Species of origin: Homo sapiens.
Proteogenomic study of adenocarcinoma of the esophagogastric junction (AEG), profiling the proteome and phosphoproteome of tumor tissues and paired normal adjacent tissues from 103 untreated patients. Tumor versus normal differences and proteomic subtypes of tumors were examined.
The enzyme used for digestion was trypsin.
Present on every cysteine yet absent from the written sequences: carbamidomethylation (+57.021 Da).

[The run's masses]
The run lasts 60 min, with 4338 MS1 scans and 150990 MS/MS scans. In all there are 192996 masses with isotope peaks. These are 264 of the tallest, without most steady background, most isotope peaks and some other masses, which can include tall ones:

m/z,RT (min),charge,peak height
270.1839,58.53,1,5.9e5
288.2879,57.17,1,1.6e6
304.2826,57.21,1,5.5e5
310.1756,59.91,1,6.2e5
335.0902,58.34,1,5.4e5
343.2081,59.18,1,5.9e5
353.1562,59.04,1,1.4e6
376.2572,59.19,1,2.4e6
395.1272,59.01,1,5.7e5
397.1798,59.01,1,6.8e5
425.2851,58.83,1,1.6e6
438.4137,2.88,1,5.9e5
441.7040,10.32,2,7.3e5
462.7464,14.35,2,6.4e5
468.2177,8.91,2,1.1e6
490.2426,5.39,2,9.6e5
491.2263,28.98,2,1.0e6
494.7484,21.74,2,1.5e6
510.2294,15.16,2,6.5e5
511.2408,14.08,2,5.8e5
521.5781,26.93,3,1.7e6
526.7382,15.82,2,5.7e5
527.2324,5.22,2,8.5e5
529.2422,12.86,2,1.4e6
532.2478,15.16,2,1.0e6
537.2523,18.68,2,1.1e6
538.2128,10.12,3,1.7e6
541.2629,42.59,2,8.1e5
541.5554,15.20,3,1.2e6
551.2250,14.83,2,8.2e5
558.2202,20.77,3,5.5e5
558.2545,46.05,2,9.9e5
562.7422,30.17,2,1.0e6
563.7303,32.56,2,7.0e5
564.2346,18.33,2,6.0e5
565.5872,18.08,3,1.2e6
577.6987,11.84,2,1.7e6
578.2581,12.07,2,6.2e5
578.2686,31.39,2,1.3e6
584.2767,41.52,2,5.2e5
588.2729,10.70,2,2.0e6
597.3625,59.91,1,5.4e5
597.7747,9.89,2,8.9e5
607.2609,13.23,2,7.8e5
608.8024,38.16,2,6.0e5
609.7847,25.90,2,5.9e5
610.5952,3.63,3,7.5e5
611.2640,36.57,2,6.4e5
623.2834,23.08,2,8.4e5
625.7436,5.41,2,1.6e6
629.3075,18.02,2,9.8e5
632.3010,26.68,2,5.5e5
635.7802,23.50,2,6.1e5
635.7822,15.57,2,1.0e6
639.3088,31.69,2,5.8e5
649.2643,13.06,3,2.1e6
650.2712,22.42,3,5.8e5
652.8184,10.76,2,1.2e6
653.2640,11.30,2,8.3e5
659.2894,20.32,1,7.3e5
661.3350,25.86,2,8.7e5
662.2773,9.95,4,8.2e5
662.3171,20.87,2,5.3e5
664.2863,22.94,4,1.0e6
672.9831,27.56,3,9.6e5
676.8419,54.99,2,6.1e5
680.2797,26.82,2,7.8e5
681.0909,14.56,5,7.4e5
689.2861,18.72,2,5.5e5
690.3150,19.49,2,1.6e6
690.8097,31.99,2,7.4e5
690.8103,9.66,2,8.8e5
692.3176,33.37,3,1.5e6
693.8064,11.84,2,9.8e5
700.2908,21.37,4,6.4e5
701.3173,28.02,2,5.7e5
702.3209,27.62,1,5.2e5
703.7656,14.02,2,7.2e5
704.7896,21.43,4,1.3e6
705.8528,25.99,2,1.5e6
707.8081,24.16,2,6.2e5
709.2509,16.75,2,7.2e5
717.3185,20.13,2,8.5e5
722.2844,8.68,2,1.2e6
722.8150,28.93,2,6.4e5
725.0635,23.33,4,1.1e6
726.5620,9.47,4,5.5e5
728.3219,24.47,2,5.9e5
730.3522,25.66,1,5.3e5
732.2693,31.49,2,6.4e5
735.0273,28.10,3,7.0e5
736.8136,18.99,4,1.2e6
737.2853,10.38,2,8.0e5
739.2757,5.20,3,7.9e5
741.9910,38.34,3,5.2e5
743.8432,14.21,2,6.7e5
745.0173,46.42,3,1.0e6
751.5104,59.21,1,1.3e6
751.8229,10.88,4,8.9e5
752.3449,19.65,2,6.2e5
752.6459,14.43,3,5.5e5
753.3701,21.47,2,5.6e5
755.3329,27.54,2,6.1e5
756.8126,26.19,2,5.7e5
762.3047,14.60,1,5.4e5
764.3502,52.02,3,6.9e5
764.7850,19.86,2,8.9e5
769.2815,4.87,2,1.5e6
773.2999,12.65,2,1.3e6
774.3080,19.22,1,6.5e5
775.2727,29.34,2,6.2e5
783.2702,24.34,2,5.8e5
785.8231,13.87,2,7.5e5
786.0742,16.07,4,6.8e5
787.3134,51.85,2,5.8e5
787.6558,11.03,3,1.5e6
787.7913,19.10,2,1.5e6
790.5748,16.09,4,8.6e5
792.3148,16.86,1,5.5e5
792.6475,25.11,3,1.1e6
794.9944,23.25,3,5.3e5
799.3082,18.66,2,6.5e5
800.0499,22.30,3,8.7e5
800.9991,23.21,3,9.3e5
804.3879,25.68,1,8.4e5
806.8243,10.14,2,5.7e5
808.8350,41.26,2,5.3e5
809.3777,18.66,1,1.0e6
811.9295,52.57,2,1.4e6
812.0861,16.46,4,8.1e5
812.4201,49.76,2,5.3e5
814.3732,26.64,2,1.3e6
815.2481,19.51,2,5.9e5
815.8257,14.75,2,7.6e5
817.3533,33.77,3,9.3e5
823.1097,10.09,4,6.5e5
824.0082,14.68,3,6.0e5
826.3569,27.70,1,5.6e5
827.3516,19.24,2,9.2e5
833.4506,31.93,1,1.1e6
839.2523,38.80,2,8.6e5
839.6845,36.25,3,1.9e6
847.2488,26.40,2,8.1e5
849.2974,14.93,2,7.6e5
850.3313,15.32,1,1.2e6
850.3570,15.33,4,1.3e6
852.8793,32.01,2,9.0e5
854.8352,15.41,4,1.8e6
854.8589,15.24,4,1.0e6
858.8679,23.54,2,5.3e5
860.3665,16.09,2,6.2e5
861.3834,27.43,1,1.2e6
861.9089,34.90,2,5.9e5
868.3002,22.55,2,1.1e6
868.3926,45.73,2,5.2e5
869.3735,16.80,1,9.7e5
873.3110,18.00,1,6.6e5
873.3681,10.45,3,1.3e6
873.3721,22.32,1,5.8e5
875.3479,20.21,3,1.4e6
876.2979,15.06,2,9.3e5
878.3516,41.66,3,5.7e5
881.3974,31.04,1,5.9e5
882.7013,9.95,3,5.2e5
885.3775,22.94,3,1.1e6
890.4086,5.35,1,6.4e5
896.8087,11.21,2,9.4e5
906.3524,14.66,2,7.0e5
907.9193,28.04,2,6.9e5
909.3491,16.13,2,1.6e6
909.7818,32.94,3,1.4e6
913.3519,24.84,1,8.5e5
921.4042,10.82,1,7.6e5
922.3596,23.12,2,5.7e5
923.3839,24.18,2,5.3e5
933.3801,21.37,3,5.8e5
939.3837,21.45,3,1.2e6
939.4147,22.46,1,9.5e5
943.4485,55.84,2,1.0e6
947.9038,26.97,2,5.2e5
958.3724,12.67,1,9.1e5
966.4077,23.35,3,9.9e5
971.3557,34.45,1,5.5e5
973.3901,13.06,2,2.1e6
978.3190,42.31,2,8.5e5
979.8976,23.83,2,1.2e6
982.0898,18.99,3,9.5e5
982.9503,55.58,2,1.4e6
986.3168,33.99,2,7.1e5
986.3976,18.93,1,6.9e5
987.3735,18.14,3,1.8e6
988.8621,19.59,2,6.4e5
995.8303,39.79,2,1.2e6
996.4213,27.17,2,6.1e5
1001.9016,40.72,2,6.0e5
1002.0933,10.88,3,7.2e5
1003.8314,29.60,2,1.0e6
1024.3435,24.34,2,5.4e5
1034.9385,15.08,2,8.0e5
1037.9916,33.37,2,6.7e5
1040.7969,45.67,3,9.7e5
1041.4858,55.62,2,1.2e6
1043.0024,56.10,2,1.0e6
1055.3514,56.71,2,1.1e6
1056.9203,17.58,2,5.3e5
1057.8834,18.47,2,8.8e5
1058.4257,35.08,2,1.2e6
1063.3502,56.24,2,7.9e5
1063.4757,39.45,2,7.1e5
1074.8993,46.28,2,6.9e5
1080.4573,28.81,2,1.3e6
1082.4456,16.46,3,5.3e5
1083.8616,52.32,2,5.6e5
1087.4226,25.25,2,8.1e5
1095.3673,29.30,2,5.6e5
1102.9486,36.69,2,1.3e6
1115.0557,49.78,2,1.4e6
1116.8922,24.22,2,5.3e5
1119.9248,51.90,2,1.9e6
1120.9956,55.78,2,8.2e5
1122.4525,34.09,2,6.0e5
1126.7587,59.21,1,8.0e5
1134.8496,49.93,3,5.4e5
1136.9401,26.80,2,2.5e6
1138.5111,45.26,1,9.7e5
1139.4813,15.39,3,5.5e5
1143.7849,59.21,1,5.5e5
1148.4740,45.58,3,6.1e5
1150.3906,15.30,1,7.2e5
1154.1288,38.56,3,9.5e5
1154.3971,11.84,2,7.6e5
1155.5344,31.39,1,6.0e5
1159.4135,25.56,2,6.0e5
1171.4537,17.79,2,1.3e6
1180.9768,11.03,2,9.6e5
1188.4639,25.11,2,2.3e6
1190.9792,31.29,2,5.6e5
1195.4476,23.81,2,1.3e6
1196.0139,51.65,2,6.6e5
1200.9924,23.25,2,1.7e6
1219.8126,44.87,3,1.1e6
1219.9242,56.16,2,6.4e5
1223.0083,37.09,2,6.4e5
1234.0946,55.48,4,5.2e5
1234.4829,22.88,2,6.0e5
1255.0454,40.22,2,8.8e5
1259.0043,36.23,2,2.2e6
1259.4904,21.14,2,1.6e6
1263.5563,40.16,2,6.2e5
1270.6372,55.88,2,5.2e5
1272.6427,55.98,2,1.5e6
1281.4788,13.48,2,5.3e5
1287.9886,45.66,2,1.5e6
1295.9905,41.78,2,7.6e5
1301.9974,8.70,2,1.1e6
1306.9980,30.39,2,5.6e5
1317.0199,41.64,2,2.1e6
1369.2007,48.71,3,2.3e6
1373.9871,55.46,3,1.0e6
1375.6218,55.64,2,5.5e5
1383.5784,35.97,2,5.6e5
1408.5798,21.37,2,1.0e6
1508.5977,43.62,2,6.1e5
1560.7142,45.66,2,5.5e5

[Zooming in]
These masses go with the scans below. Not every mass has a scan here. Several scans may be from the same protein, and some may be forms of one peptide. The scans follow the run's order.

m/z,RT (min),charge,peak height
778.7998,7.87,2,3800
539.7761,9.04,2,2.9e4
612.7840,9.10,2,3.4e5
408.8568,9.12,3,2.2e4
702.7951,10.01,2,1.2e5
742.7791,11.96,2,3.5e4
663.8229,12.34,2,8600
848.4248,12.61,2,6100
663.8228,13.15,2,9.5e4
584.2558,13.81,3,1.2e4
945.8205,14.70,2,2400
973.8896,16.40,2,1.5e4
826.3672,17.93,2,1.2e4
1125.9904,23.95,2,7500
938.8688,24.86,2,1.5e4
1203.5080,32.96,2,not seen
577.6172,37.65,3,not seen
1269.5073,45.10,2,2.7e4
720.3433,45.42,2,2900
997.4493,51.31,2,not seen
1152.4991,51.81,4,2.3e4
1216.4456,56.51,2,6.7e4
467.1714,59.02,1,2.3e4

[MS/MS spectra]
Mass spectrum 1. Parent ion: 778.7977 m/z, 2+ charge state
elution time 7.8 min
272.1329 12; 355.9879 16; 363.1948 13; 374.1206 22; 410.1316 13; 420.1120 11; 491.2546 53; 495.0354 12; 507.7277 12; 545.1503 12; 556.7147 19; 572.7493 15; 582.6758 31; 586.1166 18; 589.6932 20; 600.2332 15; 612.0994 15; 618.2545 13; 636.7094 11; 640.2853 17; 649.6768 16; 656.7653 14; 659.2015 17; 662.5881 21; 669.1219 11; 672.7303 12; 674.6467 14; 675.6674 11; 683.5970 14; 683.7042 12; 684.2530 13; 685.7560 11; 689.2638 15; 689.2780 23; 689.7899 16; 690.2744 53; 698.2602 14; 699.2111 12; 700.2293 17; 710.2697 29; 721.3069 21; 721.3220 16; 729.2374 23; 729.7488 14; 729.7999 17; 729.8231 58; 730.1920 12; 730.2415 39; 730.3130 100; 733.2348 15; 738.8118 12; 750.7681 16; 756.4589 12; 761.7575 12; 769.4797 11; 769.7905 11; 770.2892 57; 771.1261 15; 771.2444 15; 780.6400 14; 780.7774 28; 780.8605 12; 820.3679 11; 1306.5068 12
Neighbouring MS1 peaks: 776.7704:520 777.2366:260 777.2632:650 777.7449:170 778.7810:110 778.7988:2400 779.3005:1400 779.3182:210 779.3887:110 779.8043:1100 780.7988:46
Peak identities: 491.2546 [y5] | 721.3069 [y7] | 820.3679 [y8] | 710.2697 [y14(2+)] | 545.1503 [b5-18] | 410.1316 [b8-17(2+)] | 556.7147 [b12-98(2+)] | 729.8231 [precursor-98(2+)] | 769.7905 [precursor-18(2+)] | 770.2892 [precursor-17(2+)]
Proposed sequence: HNS[Phospho]GSSSVDDGSATR (50%) or HNSGS[Phospho]SSVDDGSATR (20%) or HNSGSS[Phospho]SVDDGSATR (10%) or HNSGSSS[Phospho]VDDGSATR (10%)

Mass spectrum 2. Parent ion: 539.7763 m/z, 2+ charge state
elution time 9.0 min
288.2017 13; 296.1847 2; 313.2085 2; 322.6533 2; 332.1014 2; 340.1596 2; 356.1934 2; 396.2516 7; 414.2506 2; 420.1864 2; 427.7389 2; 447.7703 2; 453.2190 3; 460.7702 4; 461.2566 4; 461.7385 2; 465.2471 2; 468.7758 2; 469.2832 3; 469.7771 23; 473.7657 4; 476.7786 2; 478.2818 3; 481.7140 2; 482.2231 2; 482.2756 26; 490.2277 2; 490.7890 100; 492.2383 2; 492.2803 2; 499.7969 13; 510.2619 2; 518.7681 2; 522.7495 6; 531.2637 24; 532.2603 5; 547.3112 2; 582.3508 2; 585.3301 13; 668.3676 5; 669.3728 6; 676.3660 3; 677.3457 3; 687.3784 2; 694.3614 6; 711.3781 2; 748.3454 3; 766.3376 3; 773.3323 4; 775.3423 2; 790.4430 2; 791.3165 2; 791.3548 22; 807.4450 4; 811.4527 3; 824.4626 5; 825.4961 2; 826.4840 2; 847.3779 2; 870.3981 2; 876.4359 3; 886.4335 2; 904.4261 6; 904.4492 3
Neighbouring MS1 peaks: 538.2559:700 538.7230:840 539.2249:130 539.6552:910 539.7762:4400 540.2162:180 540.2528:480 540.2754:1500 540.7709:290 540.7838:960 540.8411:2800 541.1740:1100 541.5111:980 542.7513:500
Peak identities: 288.2017 [y2] | 585.3301 [y5] | 766.3376 [y6] | 313.2085 [b2] | 791.3548 [b6] | 904.4492 [b7] | 668.3676 [y6-98] | 748.3454 [y6-18] | 824.4626 [y7-98] | 453.2190 [y7-17(2+)] | 296.1847 [b2-17] | 396.2516 [b3-98] | 322.6533 [b5-18(2+)] | 773.3323 [b6-18] | 886.4335 [b7-18] | 876.4359 [a7] | 490.7890 [precursor-98(2+)] | 531.2637 [precursor-17(2+)]
Proposed sequence: RRT[Phospho]PAEIR (95%)

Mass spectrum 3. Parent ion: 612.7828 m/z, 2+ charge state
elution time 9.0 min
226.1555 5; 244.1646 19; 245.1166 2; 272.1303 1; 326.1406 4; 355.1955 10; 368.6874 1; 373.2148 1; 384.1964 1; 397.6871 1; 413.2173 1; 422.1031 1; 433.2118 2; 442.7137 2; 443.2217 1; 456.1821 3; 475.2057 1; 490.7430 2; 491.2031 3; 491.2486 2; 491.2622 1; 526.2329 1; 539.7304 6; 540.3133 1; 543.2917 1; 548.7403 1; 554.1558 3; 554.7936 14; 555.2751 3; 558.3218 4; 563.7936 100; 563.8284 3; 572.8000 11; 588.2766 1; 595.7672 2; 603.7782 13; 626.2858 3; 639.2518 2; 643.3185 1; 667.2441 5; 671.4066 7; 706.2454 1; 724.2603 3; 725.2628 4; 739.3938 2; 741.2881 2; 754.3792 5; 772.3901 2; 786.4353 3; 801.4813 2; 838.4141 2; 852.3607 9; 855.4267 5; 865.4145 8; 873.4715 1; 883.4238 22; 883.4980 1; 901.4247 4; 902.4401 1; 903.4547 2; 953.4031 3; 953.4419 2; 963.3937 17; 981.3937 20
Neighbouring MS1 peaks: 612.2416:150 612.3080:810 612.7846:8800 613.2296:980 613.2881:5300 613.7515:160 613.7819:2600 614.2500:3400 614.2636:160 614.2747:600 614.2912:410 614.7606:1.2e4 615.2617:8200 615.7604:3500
Peak identities: 244.1646 [y2] | 373.2148 [y3] | 558.3218 [y5] | 671.4066 [y6] | 786.4353 [y7] | 953.4419 [y8] | 272.1303 [b2] | 554.1558 [b4] | 667.2441 [b5] | 724.2603 [b6] | 852.3607 [b7] | 981.3937 [b8] | 491.2031 [b8(2+)] | 539.7304 [b9(2+)] | 226.1555 [y2-18] | 355.1955 [y3-18] | 540.3133 [y5-18] | 422.1031 [b3-17] | 456.1821 [b4-98] | 626.2858 [b6-98] | 706.2454 [b6-18] | 754.3792 [b7-98] | 883.4238 [b8-98] | 963.3937 [b8-18] | 490.7430 [b9-98(2+)] | 639.2518 [a5] | 953.4031 [a8] | 563.7936 [precursor-98(2+)] | 603.7782 [precursor-18(2+)]
Proposed sequence: RDS[Phospho]DLGKEPK (99%)

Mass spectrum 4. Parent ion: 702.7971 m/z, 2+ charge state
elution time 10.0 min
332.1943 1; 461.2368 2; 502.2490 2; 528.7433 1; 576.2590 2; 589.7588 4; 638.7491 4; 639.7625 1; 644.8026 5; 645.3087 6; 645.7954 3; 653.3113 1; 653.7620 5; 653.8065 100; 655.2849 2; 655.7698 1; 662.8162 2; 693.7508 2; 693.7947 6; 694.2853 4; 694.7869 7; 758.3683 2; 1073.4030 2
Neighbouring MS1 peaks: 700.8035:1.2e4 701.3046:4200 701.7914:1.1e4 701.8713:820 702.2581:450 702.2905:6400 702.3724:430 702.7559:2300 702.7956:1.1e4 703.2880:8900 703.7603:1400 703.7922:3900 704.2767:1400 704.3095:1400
Peak identities: 332.1943 [y4] | 461.2368 [y5] | 576.2590 [y6] | 502.2490 [y9(2+)] | 1073.4030 [b8] | 653.8065 [precursor-98(2+)] | 693.7947 [precursor-18(2+)] | 694.2853 [precursor-17(2+)]
Proposed sequence: SFS[Phospho]RDRDEAGGK (50%) or S[Phospho]FSRDRDEAGGK (40%)

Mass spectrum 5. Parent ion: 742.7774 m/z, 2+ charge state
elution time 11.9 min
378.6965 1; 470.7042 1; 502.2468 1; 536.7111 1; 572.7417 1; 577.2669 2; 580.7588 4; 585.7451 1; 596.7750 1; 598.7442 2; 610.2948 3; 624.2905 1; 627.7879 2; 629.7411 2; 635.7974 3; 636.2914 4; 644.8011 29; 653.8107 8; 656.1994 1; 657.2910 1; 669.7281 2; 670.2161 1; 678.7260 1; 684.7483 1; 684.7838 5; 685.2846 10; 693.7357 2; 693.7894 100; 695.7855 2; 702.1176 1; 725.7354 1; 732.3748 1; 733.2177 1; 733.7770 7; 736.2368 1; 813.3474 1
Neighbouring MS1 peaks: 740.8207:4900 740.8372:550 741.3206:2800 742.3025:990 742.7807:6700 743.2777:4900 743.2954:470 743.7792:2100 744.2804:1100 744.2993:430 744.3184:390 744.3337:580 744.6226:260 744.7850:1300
Peak identities: 732.3748 [y7] | 502.2468 [y9(2+)] | 585.7451 [y10(2+)] | 669.7281 [b11(2+)] | 610.2948 [y11-98(2+)] | 693.7894 [precursor-98(2+)] | 733.7770 [precursor-18(2+)]
Proposed sequence: S[Phospho]FS[Phospho]RDRDEAGGK (90%)

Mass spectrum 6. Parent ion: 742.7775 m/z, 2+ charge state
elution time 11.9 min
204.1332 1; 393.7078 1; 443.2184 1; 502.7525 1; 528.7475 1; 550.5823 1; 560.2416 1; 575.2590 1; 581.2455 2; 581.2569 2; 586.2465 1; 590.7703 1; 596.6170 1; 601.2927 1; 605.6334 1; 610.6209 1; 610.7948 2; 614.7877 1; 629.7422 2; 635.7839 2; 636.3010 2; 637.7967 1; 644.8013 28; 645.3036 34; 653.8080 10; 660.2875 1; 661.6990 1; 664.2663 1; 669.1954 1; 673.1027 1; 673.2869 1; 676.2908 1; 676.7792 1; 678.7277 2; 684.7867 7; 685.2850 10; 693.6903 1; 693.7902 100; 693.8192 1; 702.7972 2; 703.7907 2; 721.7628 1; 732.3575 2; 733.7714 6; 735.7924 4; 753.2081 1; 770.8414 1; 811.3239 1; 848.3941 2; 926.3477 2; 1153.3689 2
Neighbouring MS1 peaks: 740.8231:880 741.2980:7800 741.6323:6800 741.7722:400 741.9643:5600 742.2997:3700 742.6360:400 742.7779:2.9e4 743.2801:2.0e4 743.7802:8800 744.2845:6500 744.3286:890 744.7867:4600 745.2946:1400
Peak identities: 204.1332 [y2] | 732.3575 [y7] | 753.2081 [b5] | 1153.3689 [b8] | 443.2184 [y5-18] | 811.3239 [b6-98] | 926.3477 [b7-98] | 693.7902 [precursor-98(2+)] | 733.7714 [precursor-18(2+)]
Proposed sequence: S[Phospho]FS[Phospho]RDRDEAGGK (90%)

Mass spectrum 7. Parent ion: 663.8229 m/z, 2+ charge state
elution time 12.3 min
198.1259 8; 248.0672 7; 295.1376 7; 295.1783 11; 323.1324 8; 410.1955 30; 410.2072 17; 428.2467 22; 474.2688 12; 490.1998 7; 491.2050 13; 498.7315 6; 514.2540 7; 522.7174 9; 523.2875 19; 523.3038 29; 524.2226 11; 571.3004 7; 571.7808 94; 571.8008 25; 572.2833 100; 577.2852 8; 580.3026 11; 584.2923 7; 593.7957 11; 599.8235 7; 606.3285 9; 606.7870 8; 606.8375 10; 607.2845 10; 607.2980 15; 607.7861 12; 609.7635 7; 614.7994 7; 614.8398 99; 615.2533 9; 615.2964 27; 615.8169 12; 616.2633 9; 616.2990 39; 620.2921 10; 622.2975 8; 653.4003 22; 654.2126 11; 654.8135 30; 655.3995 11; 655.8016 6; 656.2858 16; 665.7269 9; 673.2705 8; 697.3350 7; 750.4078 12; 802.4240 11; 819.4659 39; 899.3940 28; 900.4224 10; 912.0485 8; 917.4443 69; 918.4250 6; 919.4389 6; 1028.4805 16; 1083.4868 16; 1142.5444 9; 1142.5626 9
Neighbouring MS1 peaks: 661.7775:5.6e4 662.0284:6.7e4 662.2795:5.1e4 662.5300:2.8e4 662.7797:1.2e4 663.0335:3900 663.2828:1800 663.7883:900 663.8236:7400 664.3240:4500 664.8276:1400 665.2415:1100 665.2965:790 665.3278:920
Peak identities: 428.2467 [y4] | 653.4003 [y6] | 917.4443 [y8] | 1142.5626 [y10] | 571.7808 [y10(2+)] | 615.2964 [y11(2+)] | 410.2072 [b4] | 899.3940 [b8] | 498.7315 [b9(2+)] | 1083.4868 [b10] | 819.4659 [y8-98] | 900.4224 [y8-17] | 1028.4805 [y9-17] | 474.2688 [y9-98(2+)] | 514.2540 [y9-18(2+)] | 606.7870 [y11-17(2+)] | 614.8398 [precursor-98(2+)] | 654.8135 [precursor-18(2+)] | 572.2833 [y10(2+) isotope] | 607.2845 [y11-17(2+) isotope] | 607.7861 [y11-17(2+) 2nd isotope]
Proposed sequence: PSPQPS[Phospho]PKPSPK (99%)

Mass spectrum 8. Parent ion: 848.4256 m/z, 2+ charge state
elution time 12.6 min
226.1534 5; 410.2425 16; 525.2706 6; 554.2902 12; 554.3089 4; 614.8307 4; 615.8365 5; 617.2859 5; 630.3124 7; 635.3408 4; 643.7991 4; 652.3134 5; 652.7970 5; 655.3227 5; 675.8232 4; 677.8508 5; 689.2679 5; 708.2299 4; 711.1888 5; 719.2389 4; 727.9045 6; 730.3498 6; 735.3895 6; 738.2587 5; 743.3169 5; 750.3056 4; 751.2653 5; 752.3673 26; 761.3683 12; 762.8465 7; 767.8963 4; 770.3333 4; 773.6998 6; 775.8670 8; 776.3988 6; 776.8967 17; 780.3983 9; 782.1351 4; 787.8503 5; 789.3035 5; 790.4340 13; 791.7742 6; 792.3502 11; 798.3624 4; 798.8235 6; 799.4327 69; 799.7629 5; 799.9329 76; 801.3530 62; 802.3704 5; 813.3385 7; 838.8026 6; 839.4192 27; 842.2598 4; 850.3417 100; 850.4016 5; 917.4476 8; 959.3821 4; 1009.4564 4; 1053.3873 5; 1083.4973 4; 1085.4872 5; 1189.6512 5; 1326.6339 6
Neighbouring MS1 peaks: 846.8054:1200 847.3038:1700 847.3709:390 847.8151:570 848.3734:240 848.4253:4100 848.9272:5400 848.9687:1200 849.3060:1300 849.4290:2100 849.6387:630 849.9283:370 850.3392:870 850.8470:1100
Peak identities: 917.4476 [y8] | 1326.6339 [y12] | 776.3988 [y14(2+)] | 554.2902 [b6] | 226.1534 [y2-18] | 410.2425 [y4-98] | 802.3704 [y7-18] | 614.8307 [y12-98(2+)] | 655.3227 [y12-17(2+)] | 767.8963 [y14-17(2+)] | 677.8508 [b14-98(2+)] | 799.4327 [precursor-98(2+)] | 839.4192 [precursor-18(2+)] | 799.9329 [precursor-98(2+) isotope]
Proposed sequence: GSPKPSPQPSPKPS[Phospho]PK (90%)

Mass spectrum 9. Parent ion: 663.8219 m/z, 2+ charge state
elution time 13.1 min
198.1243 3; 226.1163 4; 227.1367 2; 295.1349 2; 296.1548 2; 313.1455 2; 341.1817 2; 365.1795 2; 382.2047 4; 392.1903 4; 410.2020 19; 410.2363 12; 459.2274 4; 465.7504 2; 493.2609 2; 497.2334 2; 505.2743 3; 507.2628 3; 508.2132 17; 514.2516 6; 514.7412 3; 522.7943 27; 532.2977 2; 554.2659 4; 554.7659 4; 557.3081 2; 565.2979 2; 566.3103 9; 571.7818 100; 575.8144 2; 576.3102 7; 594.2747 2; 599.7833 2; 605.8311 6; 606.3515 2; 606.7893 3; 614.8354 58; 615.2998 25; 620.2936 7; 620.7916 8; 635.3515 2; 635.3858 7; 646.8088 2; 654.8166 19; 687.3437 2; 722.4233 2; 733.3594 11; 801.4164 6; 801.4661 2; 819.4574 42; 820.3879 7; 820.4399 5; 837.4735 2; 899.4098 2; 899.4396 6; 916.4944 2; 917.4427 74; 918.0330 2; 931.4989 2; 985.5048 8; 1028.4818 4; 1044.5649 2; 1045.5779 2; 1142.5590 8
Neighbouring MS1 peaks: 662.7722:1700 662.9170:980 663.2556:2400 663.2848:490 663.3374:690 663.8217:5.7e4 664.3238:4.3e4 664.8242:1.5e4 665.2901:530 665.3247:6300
Same precursor as scan 7. A modification may sit on another residue here, which would move the fragments between the two sites. Shared peaks include scan 7's b4, y8, y10, y10(2+) and y11(2+).
Peak identities: 508.2132 [y4] | 733.3594 [y6] | 820.3879 [y7] | 917.4427 [y8] | 459.2274 [y8(2+)] | 1142.5590 [y10] | 571.7818 [y10(2+)] | 615.2998 [y11(2+)] | 410.2020 [b4] | 507.2628 [b5] | 916.4944 [b9] | 227.1367 [y2-17] | 410.2363 [y4-98] | 635.3858 [y6-98] | 722.4233 [y7-98] | 819.4574 [y8-98] | 899.4396 [y8-18] | 1028.4818 [y9-17] | 514.2516 [y9-18(2+)] | 514.7412 [y9-17(2+)] | 1044.5649 [y10-98] | 522.7943 [y10-98(2+)] | 566.3103 [y11-98(2+)] | 606.7893 [y11-17(2+)] | 392.1903 [b4-18] | 801.4164 [b8-18] | 985.5048 [b10-98] | 493.2609 [b10-98(2+)] | 382.2047 [a4] | 614.8354 [precursor-98(2+)] | 654.8166 [precursor-18(2+)] | 198.1243 [PQ-28 internal] | 226.1163 [PQ internal] | 635.3515 [PQPSPK internal]
Proposed sequence: PSPQPSPKPS[Phospho]PK (99%)

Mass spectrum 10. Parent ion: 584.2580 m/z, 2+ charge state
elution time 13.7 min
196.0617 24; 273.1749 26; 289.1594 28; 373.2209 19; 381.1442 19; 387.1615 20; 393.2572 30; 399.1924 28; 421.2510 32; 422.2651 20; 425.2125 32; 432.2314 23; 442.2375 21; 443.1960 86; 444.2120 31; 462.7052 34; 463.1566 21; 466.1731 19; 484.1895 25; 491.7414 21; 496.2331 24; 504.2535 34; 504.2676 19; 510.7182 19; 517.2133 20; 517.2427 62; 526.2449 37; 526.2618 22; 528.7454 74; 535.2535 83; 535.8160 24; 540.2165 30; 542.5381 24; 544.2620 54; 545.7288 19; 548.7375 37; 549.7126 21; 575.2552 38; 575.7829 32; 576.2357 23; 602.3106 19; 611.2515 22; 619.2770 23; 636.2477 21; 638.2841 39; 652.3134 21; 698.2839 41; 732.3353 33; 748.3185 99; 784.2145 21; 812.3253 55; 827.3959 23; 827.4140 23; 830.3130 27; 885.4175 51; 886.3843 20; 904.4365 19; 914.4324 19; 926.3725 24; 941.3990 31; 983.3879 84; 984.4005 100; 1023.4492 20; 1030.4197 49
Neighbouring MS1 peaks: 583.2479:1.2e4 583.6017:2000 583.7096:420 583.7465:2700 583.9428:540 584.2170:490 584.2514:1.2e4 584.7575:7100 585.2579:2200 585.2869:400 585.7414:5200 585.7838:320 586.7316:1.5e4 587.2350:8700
Peak identities: 540.2165 [y4] | 611.2515 [y5] | 698.2839 [y6] | 812.3253 [y7] | 926.3725 [y8] | 983.3879 [y9] | 548.7375 [y10(2+)] | 442.2375 [y4-98] | 885.4175 [y9-98] | 575.2552 [precursor-18(2+)]
Proposed sequence: AIGNNSATS[Phospho]PR (75%) or AIGNNSAT[Phospho]SPR (25%)

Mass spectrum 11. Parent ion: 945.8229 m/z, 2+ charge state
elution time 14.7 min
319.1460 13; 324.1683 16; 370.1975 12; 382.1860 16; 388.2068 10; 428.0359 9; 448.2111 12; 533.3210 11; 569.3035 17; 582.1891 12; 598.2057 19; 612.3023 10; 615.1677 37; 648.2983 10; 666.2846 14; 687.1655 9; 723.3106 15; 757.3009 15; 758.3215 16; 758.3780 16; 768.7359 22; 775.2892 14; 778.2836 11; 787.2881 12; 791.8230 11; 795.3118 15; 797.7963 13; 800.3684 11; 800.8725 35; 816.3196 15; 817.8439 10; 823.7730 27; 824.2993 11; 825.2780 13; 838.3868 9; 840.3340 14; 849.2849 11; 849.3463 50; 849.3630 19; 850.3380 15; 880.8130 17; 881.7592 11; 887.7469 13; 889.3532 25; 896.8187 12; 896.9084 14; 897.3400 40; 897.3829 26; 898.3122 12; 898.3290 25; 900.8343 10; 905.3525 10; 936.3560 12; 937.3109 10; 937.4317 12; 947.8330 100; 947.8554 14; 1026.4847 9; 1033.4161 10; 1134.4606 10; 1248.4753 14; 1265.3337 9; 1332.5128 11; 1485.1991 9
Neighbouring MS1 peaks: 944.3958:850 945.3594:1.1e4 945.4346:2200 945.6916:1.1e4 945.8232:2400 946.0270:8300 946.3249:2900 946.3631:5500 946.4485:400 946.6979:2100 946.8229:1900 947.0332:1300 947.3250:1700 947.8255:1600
Peak identities: nothing assigned
Proposed sequence: unassigned

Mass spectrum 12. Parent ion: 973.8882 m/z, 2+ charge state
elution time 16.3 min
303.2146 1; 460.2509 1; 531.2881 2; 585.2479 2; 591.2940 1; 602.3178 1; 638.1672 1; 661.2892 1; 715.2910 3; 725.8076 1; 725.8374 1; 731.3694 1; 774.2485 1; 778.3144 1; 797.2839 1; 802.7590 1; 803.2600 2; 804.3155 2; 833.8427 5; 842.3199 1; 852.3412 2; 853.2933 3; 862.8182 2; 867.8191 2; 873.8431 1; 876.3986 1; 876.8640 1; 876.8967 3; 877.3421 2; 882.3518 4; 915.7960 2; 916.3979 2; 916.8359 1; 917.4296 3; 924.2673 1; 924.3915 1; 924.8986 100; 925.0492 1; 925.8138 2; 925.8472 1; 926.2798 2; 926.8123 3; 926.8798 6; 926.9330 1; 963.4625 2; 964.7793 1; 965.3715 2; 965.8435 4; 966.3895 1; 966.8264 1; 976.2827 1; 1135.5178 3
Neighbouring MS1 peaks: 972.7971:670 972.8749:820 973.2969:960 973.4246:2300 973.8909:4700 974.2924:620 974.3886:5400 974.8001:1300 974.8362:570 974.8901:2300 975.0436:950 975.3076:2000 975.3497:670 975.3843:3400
Peak identities: 591.2940 [y5] | 963.4625 [y8] | 1135.5178 [y10] | 661.2892 [y12(2+)] | 725.8076 [y13(2+)] | 833.8427 [y15(2+)] | 585.2479 [b6-98] | 924.8986 [precursor-98(2+)] | 965.3715 [precursor-17(2+)]
Proposed sequence: LS[Phospho]SEEGEGDDKEESVEK (80%) or LSS[Phospho]EEGEGDDKEESVEK (10%)

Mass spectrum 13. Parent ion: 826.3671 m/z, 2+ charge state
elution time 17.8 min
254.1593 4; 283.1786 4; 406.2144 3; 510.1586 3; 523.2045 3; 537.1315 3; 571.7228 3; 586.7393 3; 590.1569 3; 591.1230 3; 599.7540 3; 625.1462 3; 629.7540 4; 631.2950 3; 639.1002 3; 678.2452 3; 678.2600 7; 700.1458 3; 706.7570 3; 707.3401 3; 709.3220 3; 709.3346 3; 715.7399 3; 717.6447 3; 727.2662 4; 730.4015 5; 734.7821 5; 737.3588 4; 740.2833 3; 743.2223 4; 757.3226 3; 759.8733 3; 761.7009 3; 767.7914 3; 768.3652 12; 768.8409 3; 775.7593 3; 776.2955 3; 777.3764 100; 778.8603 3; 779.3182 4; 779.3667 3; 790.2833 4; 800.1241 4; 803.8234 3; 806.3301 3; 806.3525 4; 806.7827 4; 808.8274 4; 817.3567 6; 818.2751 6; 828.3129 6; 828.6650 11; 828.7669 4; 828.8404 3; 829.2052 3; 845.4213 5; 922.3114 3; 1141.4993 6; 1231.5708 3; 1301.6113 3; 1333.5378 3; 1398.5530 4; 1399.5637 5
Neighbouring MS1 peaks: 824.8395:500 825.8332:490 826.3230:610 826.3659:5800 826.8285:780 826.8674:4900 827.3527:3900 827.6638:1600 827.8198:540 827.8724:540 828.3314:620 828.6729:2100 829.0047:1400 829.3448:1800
Peak identities: 730.4015 [y7] | 845.4213 [y8] | 1231.5708 [y11] | 1398.5530 [y12] | 254.1593 [b2] | 678.2600 [b5] | 922.3114 [b7] | 709.3220 [b6-98] | 790.2833 [b6-17] | 1333.5378 [b11-18] | 777.3764 [precursor-98(2+)] | 817.3567 [precursor-18(2+)] | 1399.5637 [y12 isotope]
Proposed sequence: RPS[Phospho]QEEDTQSIGPK (90%)

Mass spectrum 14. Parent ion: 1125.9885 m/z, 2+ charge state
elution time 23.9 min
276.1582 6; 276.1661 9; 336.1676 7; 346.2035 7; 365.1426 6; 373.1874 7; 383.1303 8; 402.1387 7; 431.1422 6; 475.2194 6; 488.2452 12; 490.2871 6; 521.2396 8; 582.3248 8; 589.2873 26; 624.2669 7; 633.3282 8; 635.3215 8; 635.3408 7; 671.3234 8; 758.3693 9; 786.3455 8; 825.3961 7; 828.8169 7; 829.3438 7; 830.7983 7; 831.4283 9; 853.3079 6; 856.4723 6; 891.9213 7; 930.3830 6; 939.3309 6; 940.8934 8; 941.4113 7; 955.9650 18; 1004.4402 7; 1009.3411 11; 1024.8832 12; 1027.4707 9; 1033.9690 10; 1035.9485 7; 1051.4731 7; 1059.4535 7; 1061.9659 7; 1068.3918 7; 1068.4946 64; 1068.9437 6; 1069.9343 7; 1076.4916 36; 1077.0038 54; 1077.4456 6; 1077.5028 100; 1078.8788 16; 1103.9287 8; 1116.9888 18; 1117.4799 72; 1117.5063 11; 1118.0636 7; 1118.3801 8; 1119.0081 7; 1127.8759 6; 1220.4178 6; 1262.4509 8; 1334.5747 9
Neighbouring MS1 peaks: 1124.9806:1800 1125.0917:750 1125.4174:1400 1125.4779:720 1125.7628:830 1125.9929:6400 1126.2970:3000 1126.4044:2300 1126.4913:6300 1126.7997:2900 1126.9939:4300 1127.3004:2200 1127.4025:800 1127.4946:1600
Peak identities: 276.1661 [y2] | 488.2452 [y4] | 589.2873 [y5] | 1334.5747 [y13] | 1004.4402 [y19(2+)] | 1061.9659 [y20(2+)] | 582.3248 [b5] | 373.1874 [y3-18] | 786.3455 [y16-98(2+)] | 829.3438 [b7-17] | 1077.0038 [precursor-98(2+)] | 1116.9888 [precursor-18(2+)] | 1117.4799 [precursor-17(2+)] | 1077.5028 [precursor-98(2+) isotope]
Proposed sequence: QDKPLS[Phospho]PAGSSQEAADTPDTR (85%) or something unlisted (15%)

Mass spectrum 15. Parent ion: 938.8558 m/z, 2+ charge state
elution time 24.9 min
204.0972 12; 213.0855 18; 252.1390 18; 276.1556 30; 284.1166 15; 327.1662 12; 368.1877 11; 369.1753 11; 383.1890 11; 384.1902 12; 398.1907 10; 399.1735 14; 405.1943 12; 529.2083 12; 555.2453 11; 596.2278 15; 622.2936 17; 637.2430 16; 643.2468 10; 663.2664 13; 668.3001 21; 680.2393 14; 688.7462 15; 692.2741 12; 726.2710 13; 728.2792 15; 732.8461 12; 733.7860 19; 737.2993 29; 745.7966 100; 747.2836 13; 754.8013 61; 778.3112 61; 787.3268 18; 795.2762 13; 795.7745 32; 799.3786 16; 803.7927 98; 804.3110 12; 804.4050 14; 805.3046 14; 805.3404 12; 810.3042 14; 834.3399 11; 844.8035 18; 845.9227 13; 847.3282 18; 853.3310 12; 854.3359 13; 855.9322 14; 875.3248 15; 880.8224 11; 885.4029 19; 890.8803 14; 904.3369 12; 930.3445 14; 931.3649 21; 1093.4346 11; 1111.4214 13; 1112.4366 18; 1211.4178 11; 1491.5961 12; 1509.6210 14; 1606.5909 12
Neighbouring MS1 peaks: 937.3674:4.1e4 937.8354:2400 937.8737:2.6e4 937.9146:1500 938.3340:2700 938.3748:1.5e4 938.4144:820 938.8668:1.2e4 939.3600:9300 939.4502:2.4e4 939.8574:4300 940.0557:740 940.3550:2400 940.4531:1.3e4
Peak identities: 276.1556 [y2] | 405.1943 [y3] | 778.3112 [y6] | 1606.5909 [y13] | 803.7927 [y13(2+)] | 853.3310 [y14(2+)] | 368.1877 [b4] | 668.3001 [b7] | 847.3282 [y7-98] | 688.7462 [y11-18(2+)] | 754.8013 [y13-98(2+)] | 795.2762 [y13-17(2+)] | 844.8035 [y14-17(2+)] | 930.3445 [precursor-17(2+)]
Proposed sequence: GNVPDANYTS[Phospho]DEEEEK (95%)

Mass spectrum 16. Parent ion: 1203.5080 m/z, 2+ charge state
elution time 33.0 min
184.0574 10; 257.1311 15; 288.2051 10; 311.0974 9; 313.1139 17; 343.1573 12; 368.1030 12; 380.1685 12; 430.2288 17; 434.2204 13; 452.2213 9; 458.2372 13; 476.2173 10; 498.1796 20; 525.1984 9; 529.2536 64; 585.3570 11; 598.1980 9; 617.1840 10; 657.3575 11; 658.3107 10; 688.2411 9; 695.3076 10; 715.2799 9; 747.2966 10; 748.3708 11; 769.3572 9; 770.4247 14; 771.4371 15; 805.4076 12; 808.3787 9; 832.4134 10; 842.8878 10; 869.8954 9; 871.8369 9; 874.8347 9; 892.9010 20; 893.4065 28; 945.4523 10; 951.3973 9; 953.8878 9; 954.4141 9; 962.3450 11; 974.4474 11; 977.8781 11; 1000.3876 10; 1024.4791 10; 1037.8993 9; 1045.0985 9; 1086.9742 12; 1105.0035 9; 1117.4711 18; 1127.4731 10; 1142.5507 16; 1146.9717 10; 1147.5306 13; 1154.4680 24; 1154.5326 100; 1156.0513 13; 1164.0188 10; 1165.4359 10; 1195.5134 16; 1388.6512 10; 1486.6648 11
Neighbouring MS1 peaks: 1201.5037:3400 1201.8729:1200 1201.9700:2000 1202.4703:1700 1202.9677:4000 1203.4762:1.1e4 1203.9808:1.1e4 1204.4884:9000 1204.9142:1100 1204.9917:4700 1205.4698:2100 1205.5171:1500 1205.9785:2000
Peak identities: 529.2536 [y4] | 657.3575 [y5] | 770.4247 [y6] | 1142.5507 [y10] | 842.8878 [y16-17(2+)] | 1024.4791 [y19-17(2+)] | 951.3973 [b9-98] | 1154.5326 [precursor-98(2+)]
Proposed sequence: S[Phospho]SSISYSQESGAAADDIKPCPR (40%) or something unlisted (60%)

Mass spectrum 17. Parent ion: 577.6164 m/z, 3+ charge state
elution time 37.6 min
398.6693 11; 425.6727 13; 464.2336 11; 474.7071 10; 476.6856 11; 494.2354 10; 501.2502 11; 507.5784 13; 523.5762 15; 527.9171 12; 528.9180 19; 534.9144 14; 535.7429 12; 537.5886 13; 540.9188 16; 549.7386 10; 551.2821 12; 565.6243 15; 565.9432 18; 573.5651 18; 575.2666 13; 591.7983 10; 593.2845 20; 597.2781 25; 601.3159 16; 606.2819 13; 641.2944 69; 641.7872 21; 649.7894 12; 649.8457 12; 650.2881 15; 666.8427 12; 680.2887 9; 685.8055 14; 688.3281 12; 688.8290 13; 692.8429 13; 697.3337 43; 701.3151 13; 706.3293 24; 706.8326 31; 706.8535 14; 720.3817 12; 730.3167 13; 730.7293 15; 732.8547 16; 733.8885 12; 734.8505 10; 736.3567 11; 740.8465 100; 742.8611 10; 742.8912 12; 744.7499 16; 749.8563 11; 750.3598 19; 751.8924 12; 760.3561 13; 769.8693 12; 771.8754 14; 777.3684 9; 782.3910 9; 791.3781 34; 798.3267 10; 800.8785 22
Peak identities: 601.3159 [y11(2+)] | 649.8457 [y12(2+)] | 534.9144 [y14(3+)] | 549.7386 [b9(2+)] | 606.2819 [b10(2+)] | 649.7894 [b11(2+)] | 706.3293 [b12(2+)] | 749.8563 [b13(2+)] | 597.2781 [b10-18(2+)] | 641.2944 [b11-17(2+)] | 697.3337 [b12-18(2+)] | 740.8465 [b13-18(2+)] | 791.3781 [b14-18(2+)] | 650.2881 [b11(2+) isotope] | 706.8326 [b12(2+) isotope] | 750.3598 [b13(2+) isotope]
Proposed sequence: KHS[Phospho]PQHTTTLSLSTL (80%) or something unlisted (20%)

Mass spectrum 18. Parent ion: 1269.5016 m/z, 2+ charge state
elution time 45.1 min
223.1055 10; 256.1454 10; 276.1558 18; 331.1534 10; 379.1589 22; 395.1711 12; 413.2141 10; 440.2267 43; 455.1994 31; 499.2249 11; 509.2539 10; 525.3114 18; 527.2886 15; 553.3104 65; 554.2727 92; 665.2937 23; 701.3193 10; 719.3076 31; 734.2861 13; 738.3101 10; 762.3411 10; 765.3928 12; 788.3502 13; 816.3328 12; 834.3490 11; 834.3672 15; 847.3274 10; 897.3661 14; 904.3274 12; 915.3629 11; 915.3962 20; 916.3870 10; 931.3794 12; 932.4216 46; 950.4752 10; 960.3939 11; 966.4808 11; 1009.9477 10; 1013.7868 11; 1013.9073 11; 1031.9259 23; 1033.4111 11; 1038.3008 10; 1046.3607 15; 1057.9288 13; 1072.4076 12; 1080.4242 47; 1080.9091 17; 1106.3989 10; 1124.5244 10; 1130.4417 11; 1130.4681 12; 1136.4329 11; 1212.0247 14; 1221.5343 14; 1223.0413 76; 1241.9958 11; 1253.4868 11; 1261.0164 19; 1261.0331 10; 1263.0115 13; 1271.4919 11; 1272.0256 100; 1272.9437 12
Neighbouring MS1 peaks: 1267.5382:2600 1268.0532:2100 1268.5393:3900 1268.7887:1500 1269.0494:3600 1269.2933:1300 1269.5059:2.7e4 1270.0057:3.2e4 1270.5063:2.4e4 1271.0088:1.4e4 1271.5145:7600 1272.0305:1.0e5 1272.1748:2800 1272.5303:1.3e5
Peak identities: 276.1558 [y2] | 1046.3607 [y8] | 1080.4242 [y18(2+)] | 379.1589 [b3] | 719.3076 [b6] | 932.4216 [b8] | 847.3274 [y7-98] | 816.3328 [b7-17] | 915.3962 [b8-17] | 223.1055 [a2]
Proposed sequence: SYQPWGNVPDANYTS[Phospho]DEEEEK (85%) or SYQPWGNVPDANYT[Phospho]SDEEEEK (5%)

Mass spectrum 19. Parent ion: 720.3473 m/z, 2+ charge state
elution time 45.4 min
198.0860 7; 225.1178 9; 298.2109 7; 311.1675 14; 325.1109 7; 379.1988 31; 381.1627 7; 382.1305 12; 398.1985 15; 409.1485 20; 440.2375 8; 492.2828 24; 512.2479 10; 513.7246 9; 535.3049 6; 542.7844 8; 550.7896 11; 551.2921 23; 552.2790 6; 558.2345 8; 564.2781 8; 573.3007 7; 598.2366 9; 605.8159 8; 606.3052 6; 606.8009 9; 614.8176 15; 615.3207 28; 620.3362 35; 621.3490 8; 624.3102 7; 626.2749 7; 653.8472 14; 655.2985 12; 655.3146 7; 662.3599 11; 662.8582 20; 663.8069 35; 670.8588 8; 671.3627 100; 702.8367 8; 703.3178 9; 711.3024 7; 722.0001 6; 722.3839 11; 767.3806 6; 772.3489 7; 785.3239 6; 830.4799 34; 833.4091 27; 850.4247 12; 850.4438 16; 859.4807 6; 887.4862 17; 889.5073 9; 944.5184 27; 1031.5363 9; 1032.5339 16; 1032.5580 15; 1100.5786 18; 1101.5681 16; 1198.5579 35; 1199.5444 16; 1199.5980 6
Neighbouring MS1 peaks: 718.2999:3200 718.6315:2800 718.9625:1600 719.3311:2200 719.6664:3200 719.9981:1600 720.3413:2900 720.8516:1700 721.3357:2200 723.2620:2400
Peak identities: 379.1988 [y3] | 492.2828 [y4] | 620.3362 [y5] | 830.4799 [y7] | 887.4862 [y8] | 944.5184 [y9] | 1031.5363 [y10] | 1198.5579 [y11] | 663.8069 [y12(2+)] | 409.1485 [b3] | 1100.5786 [y11-98] | 550.7896 [y11-98(2+)] | 614.8176 [y12-98(2+)] | 655.2985 [y12-17(2+)] | 311.1675 [b3-98] | 398.1985 [b4-98] | 512.2479 [b6-98] | 722.3839 [b8-98] | 850.4438 [b9-98] | 671.3627 [precursor-98(2+)]
Proposed sequence: IQS[Phospho]SGGPLQITMK (95%) or IQSS[Phospho]GGPLQITMK (5%)

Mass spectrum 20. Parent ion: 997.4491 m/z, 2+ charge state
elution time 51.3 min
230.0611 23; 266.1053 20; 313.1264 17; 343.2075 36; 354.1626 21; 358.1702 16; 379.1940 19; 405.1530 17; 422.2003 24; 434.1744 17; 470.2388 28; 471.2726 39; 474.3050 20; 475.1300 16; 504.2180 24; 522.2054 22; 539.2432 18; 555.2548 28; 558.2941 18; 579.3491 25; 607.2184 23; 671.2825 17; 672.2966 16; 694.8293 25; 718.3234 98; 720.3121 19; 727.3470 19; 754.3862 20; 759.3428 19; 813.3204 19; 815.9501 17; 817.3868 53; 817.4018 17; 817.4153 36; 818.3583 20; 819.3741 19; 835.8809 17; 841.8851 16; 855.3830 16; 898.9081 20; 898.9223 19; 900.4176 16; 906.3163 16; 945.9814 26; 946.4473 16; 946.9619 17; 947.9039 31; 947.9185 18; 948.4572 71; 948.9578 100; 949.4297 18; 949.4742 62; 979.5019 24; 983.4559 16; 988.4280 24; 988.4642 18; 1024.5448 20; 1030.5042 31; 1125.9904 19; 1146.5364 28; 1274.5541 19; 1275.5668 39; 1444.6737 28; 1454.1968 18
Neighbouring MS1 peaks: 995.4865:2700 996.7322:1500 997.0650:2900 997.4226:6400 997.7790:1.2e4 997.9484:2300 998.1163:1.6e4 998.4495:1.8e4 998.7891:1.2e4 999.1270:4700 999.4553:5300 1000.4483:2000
Peak identities: 343.2075 [y3] | 471.2726 [y4] | 558.2941 [y5] | 718.3234 [y6] | 817.4018 [y7] | 1030.5042 [y9] | 1274.5541 [y11] | 1444.6737 [y13] | 947.9185 [y16(2+)] | 607.2184 [b5] | 720.3121 [b6] | 898.9223 [y16-98(2+)] | 948.4572 [precursor-98(2+)] | 988.4280 [precursor-18(2+)] | 948.9578 [precursor-98(2+) isotope]
Proposed sequence: VPS[Phospho]WGLEDNVVCSQPAR (99%)

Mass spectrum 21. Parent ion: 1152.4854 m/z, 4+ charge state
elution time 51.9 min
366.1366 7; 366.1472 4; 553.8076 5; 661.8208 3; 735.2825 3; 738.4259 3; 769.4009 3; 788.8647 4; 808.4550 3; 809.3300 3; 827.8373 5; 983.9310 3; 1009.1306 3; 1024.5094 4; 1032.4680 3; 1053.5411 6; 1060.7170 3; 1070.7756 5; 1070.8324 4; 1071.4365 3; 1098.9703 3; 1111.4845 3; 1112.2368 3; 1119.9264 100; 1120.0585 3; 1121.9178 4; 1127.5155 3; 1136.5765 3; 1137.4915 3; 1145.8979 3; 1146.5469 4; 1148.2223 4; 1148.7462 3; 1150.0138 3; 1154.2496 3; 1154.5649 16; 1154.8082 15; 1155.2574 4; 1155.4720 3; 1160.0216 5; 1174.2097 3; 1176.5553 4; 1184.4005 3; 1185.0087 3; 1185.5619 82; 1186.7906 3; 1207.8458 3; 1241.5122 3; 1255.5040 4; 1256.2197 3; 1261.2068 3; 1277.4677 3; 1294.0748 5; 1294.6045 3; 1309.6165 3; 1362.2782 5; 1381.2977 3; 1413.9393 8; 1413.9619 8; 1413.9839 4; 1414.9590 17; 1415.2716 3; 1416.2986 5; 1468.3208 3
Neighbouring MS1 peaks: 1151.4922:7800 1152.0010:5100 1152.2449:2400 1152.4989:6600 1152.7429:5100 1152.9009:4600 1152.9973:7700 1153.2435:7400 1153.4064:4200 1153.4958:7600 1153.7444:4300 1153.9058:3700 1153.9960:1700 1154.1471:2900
Peak identities: nothing assigned
Proposed sequence: not identified

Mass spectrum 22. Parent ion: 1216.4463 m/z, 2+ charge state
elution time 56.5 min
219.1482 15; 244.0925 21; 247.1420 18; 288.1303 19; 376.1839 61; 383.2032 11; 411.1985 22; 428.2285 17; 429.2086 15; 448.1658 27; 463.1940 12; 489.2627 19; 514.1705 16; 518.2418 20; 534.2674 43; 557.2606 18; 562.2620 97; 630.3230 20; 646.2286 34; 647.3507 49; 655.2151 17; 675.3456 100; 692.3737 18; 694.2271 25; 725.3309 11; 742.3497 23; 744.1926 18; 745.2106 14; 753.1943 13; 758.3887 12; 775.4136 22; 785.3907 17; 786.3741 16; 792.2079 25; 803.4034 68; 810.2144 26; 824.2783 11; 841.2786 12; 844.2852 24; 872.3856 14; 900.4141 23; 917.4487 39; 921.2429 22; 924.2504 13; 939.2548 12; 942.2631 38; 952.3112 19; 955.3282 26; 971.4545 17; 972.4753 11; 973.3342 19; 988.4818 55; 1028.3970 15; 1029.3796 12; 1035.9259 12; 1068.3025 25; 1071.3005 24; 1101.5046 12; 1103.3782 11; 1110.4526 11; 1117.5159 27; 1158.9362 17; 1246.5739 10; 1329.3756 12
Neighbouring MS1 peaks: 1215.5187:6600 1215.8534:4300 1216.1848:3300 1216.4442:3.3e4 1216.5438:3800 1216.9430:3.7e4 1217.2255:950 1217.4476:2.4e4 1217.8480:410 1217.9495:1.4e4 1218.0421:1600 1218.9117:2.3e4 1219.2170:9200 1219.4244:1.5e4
Peak identities: nothing assigned
Proposed sequence: no reliable match

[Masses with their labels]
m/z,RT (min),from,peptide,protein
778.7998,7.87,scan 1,HNS[Phospho]GSSSVDDGSATR (site uncertain),RNF19A
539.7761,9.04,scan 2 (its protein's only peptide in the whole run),RRT[Phospho]PAEIR,DNAJC11 (rests on one peptide)
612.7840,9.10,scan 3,RDS[Phospho]DLGKEPK,LMOD1
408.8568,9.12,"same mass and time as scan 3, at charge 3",RDS[Phospho]DLGKEPK,LMOD1
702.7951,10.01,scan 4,SFS[Phospho]RDRDEAGGK (site uncertain),LMOD1
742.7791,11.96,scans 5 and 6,S[Phospho]FS[Phospho]RDRDEAGGK,LMOD1
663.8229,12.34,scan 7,PSPQPS[Phospho]PKPSPK,LMOD1
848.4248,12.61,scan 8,GSPKPSPQPSPKPS[Phospho]PK,LMOD1
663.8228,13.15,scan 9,PSPQPSPKPS[Phospho]PK,LMOD1
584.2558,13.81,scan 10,AIGNNSATS[Phospho]PR (site uncertain),TAB2
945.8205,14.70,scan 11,unlabelled,-
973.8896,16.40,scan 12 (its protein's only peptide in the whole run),LS[Phospho]SEEGEGDDKEESVEK (site uncertain),ATXN7 (rests on one peptide)
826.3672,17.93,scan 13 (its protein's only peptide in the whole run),RPS[Phospho]QEEDTQSIGPK,CRY1 (rests on one peptide)
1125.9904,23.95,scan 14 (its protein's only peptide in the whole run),QDKPLS[Phospho]PAGSSQEAADTPDTR,YJU2B (rests on one peptide)
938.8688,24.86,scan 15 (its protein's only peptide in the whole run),GNVPDANYTS[Phospho]DEEEEK,STK33 (rests on one peptide)
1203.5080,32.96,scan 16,S[Phospho]SSISYSQESGAAADDIKPCPR (only a guess),"RNF19A, if the peptide is right"
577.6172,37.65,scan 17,KHS[Phospho]PQHTTTLSLSTL (uncertain),"EFNB2, if the peptide is right"
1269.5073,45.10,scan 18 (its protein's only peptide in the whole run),SYQPWGNVPDANYTS[Phospho]DEEEEK (site uncertain),STK33 (rests on one peptide)
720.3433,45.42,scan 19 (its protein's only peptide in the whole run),IQS[Phospho]SGGPLQITMK (site uncertain),PPCS (rests on one peptide)
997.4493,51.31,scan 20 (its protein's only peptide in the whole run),VPS[Phospho]WGLEDNVVCSQPAR,TAX1BP1 (rests on one peptide)
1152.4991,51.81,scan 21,unlabelled,-
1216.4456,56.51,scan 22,unlabelled,-
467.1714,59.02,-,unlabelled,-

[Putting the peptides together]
- Scans 3, 4, 5, 6, 7, 8 and 9: 4 peptides of Leiomodin-1 (LMOD1, P29536). These scans cover residues 117-126, 133-144 and 507-522 of its 600 residues.
- Scans 15 and 18: 2 peptides of Serine/threonine-protein kinase 33 (STK33, Q9BYT3). These scans cover residues 427-447 of its 514 residues.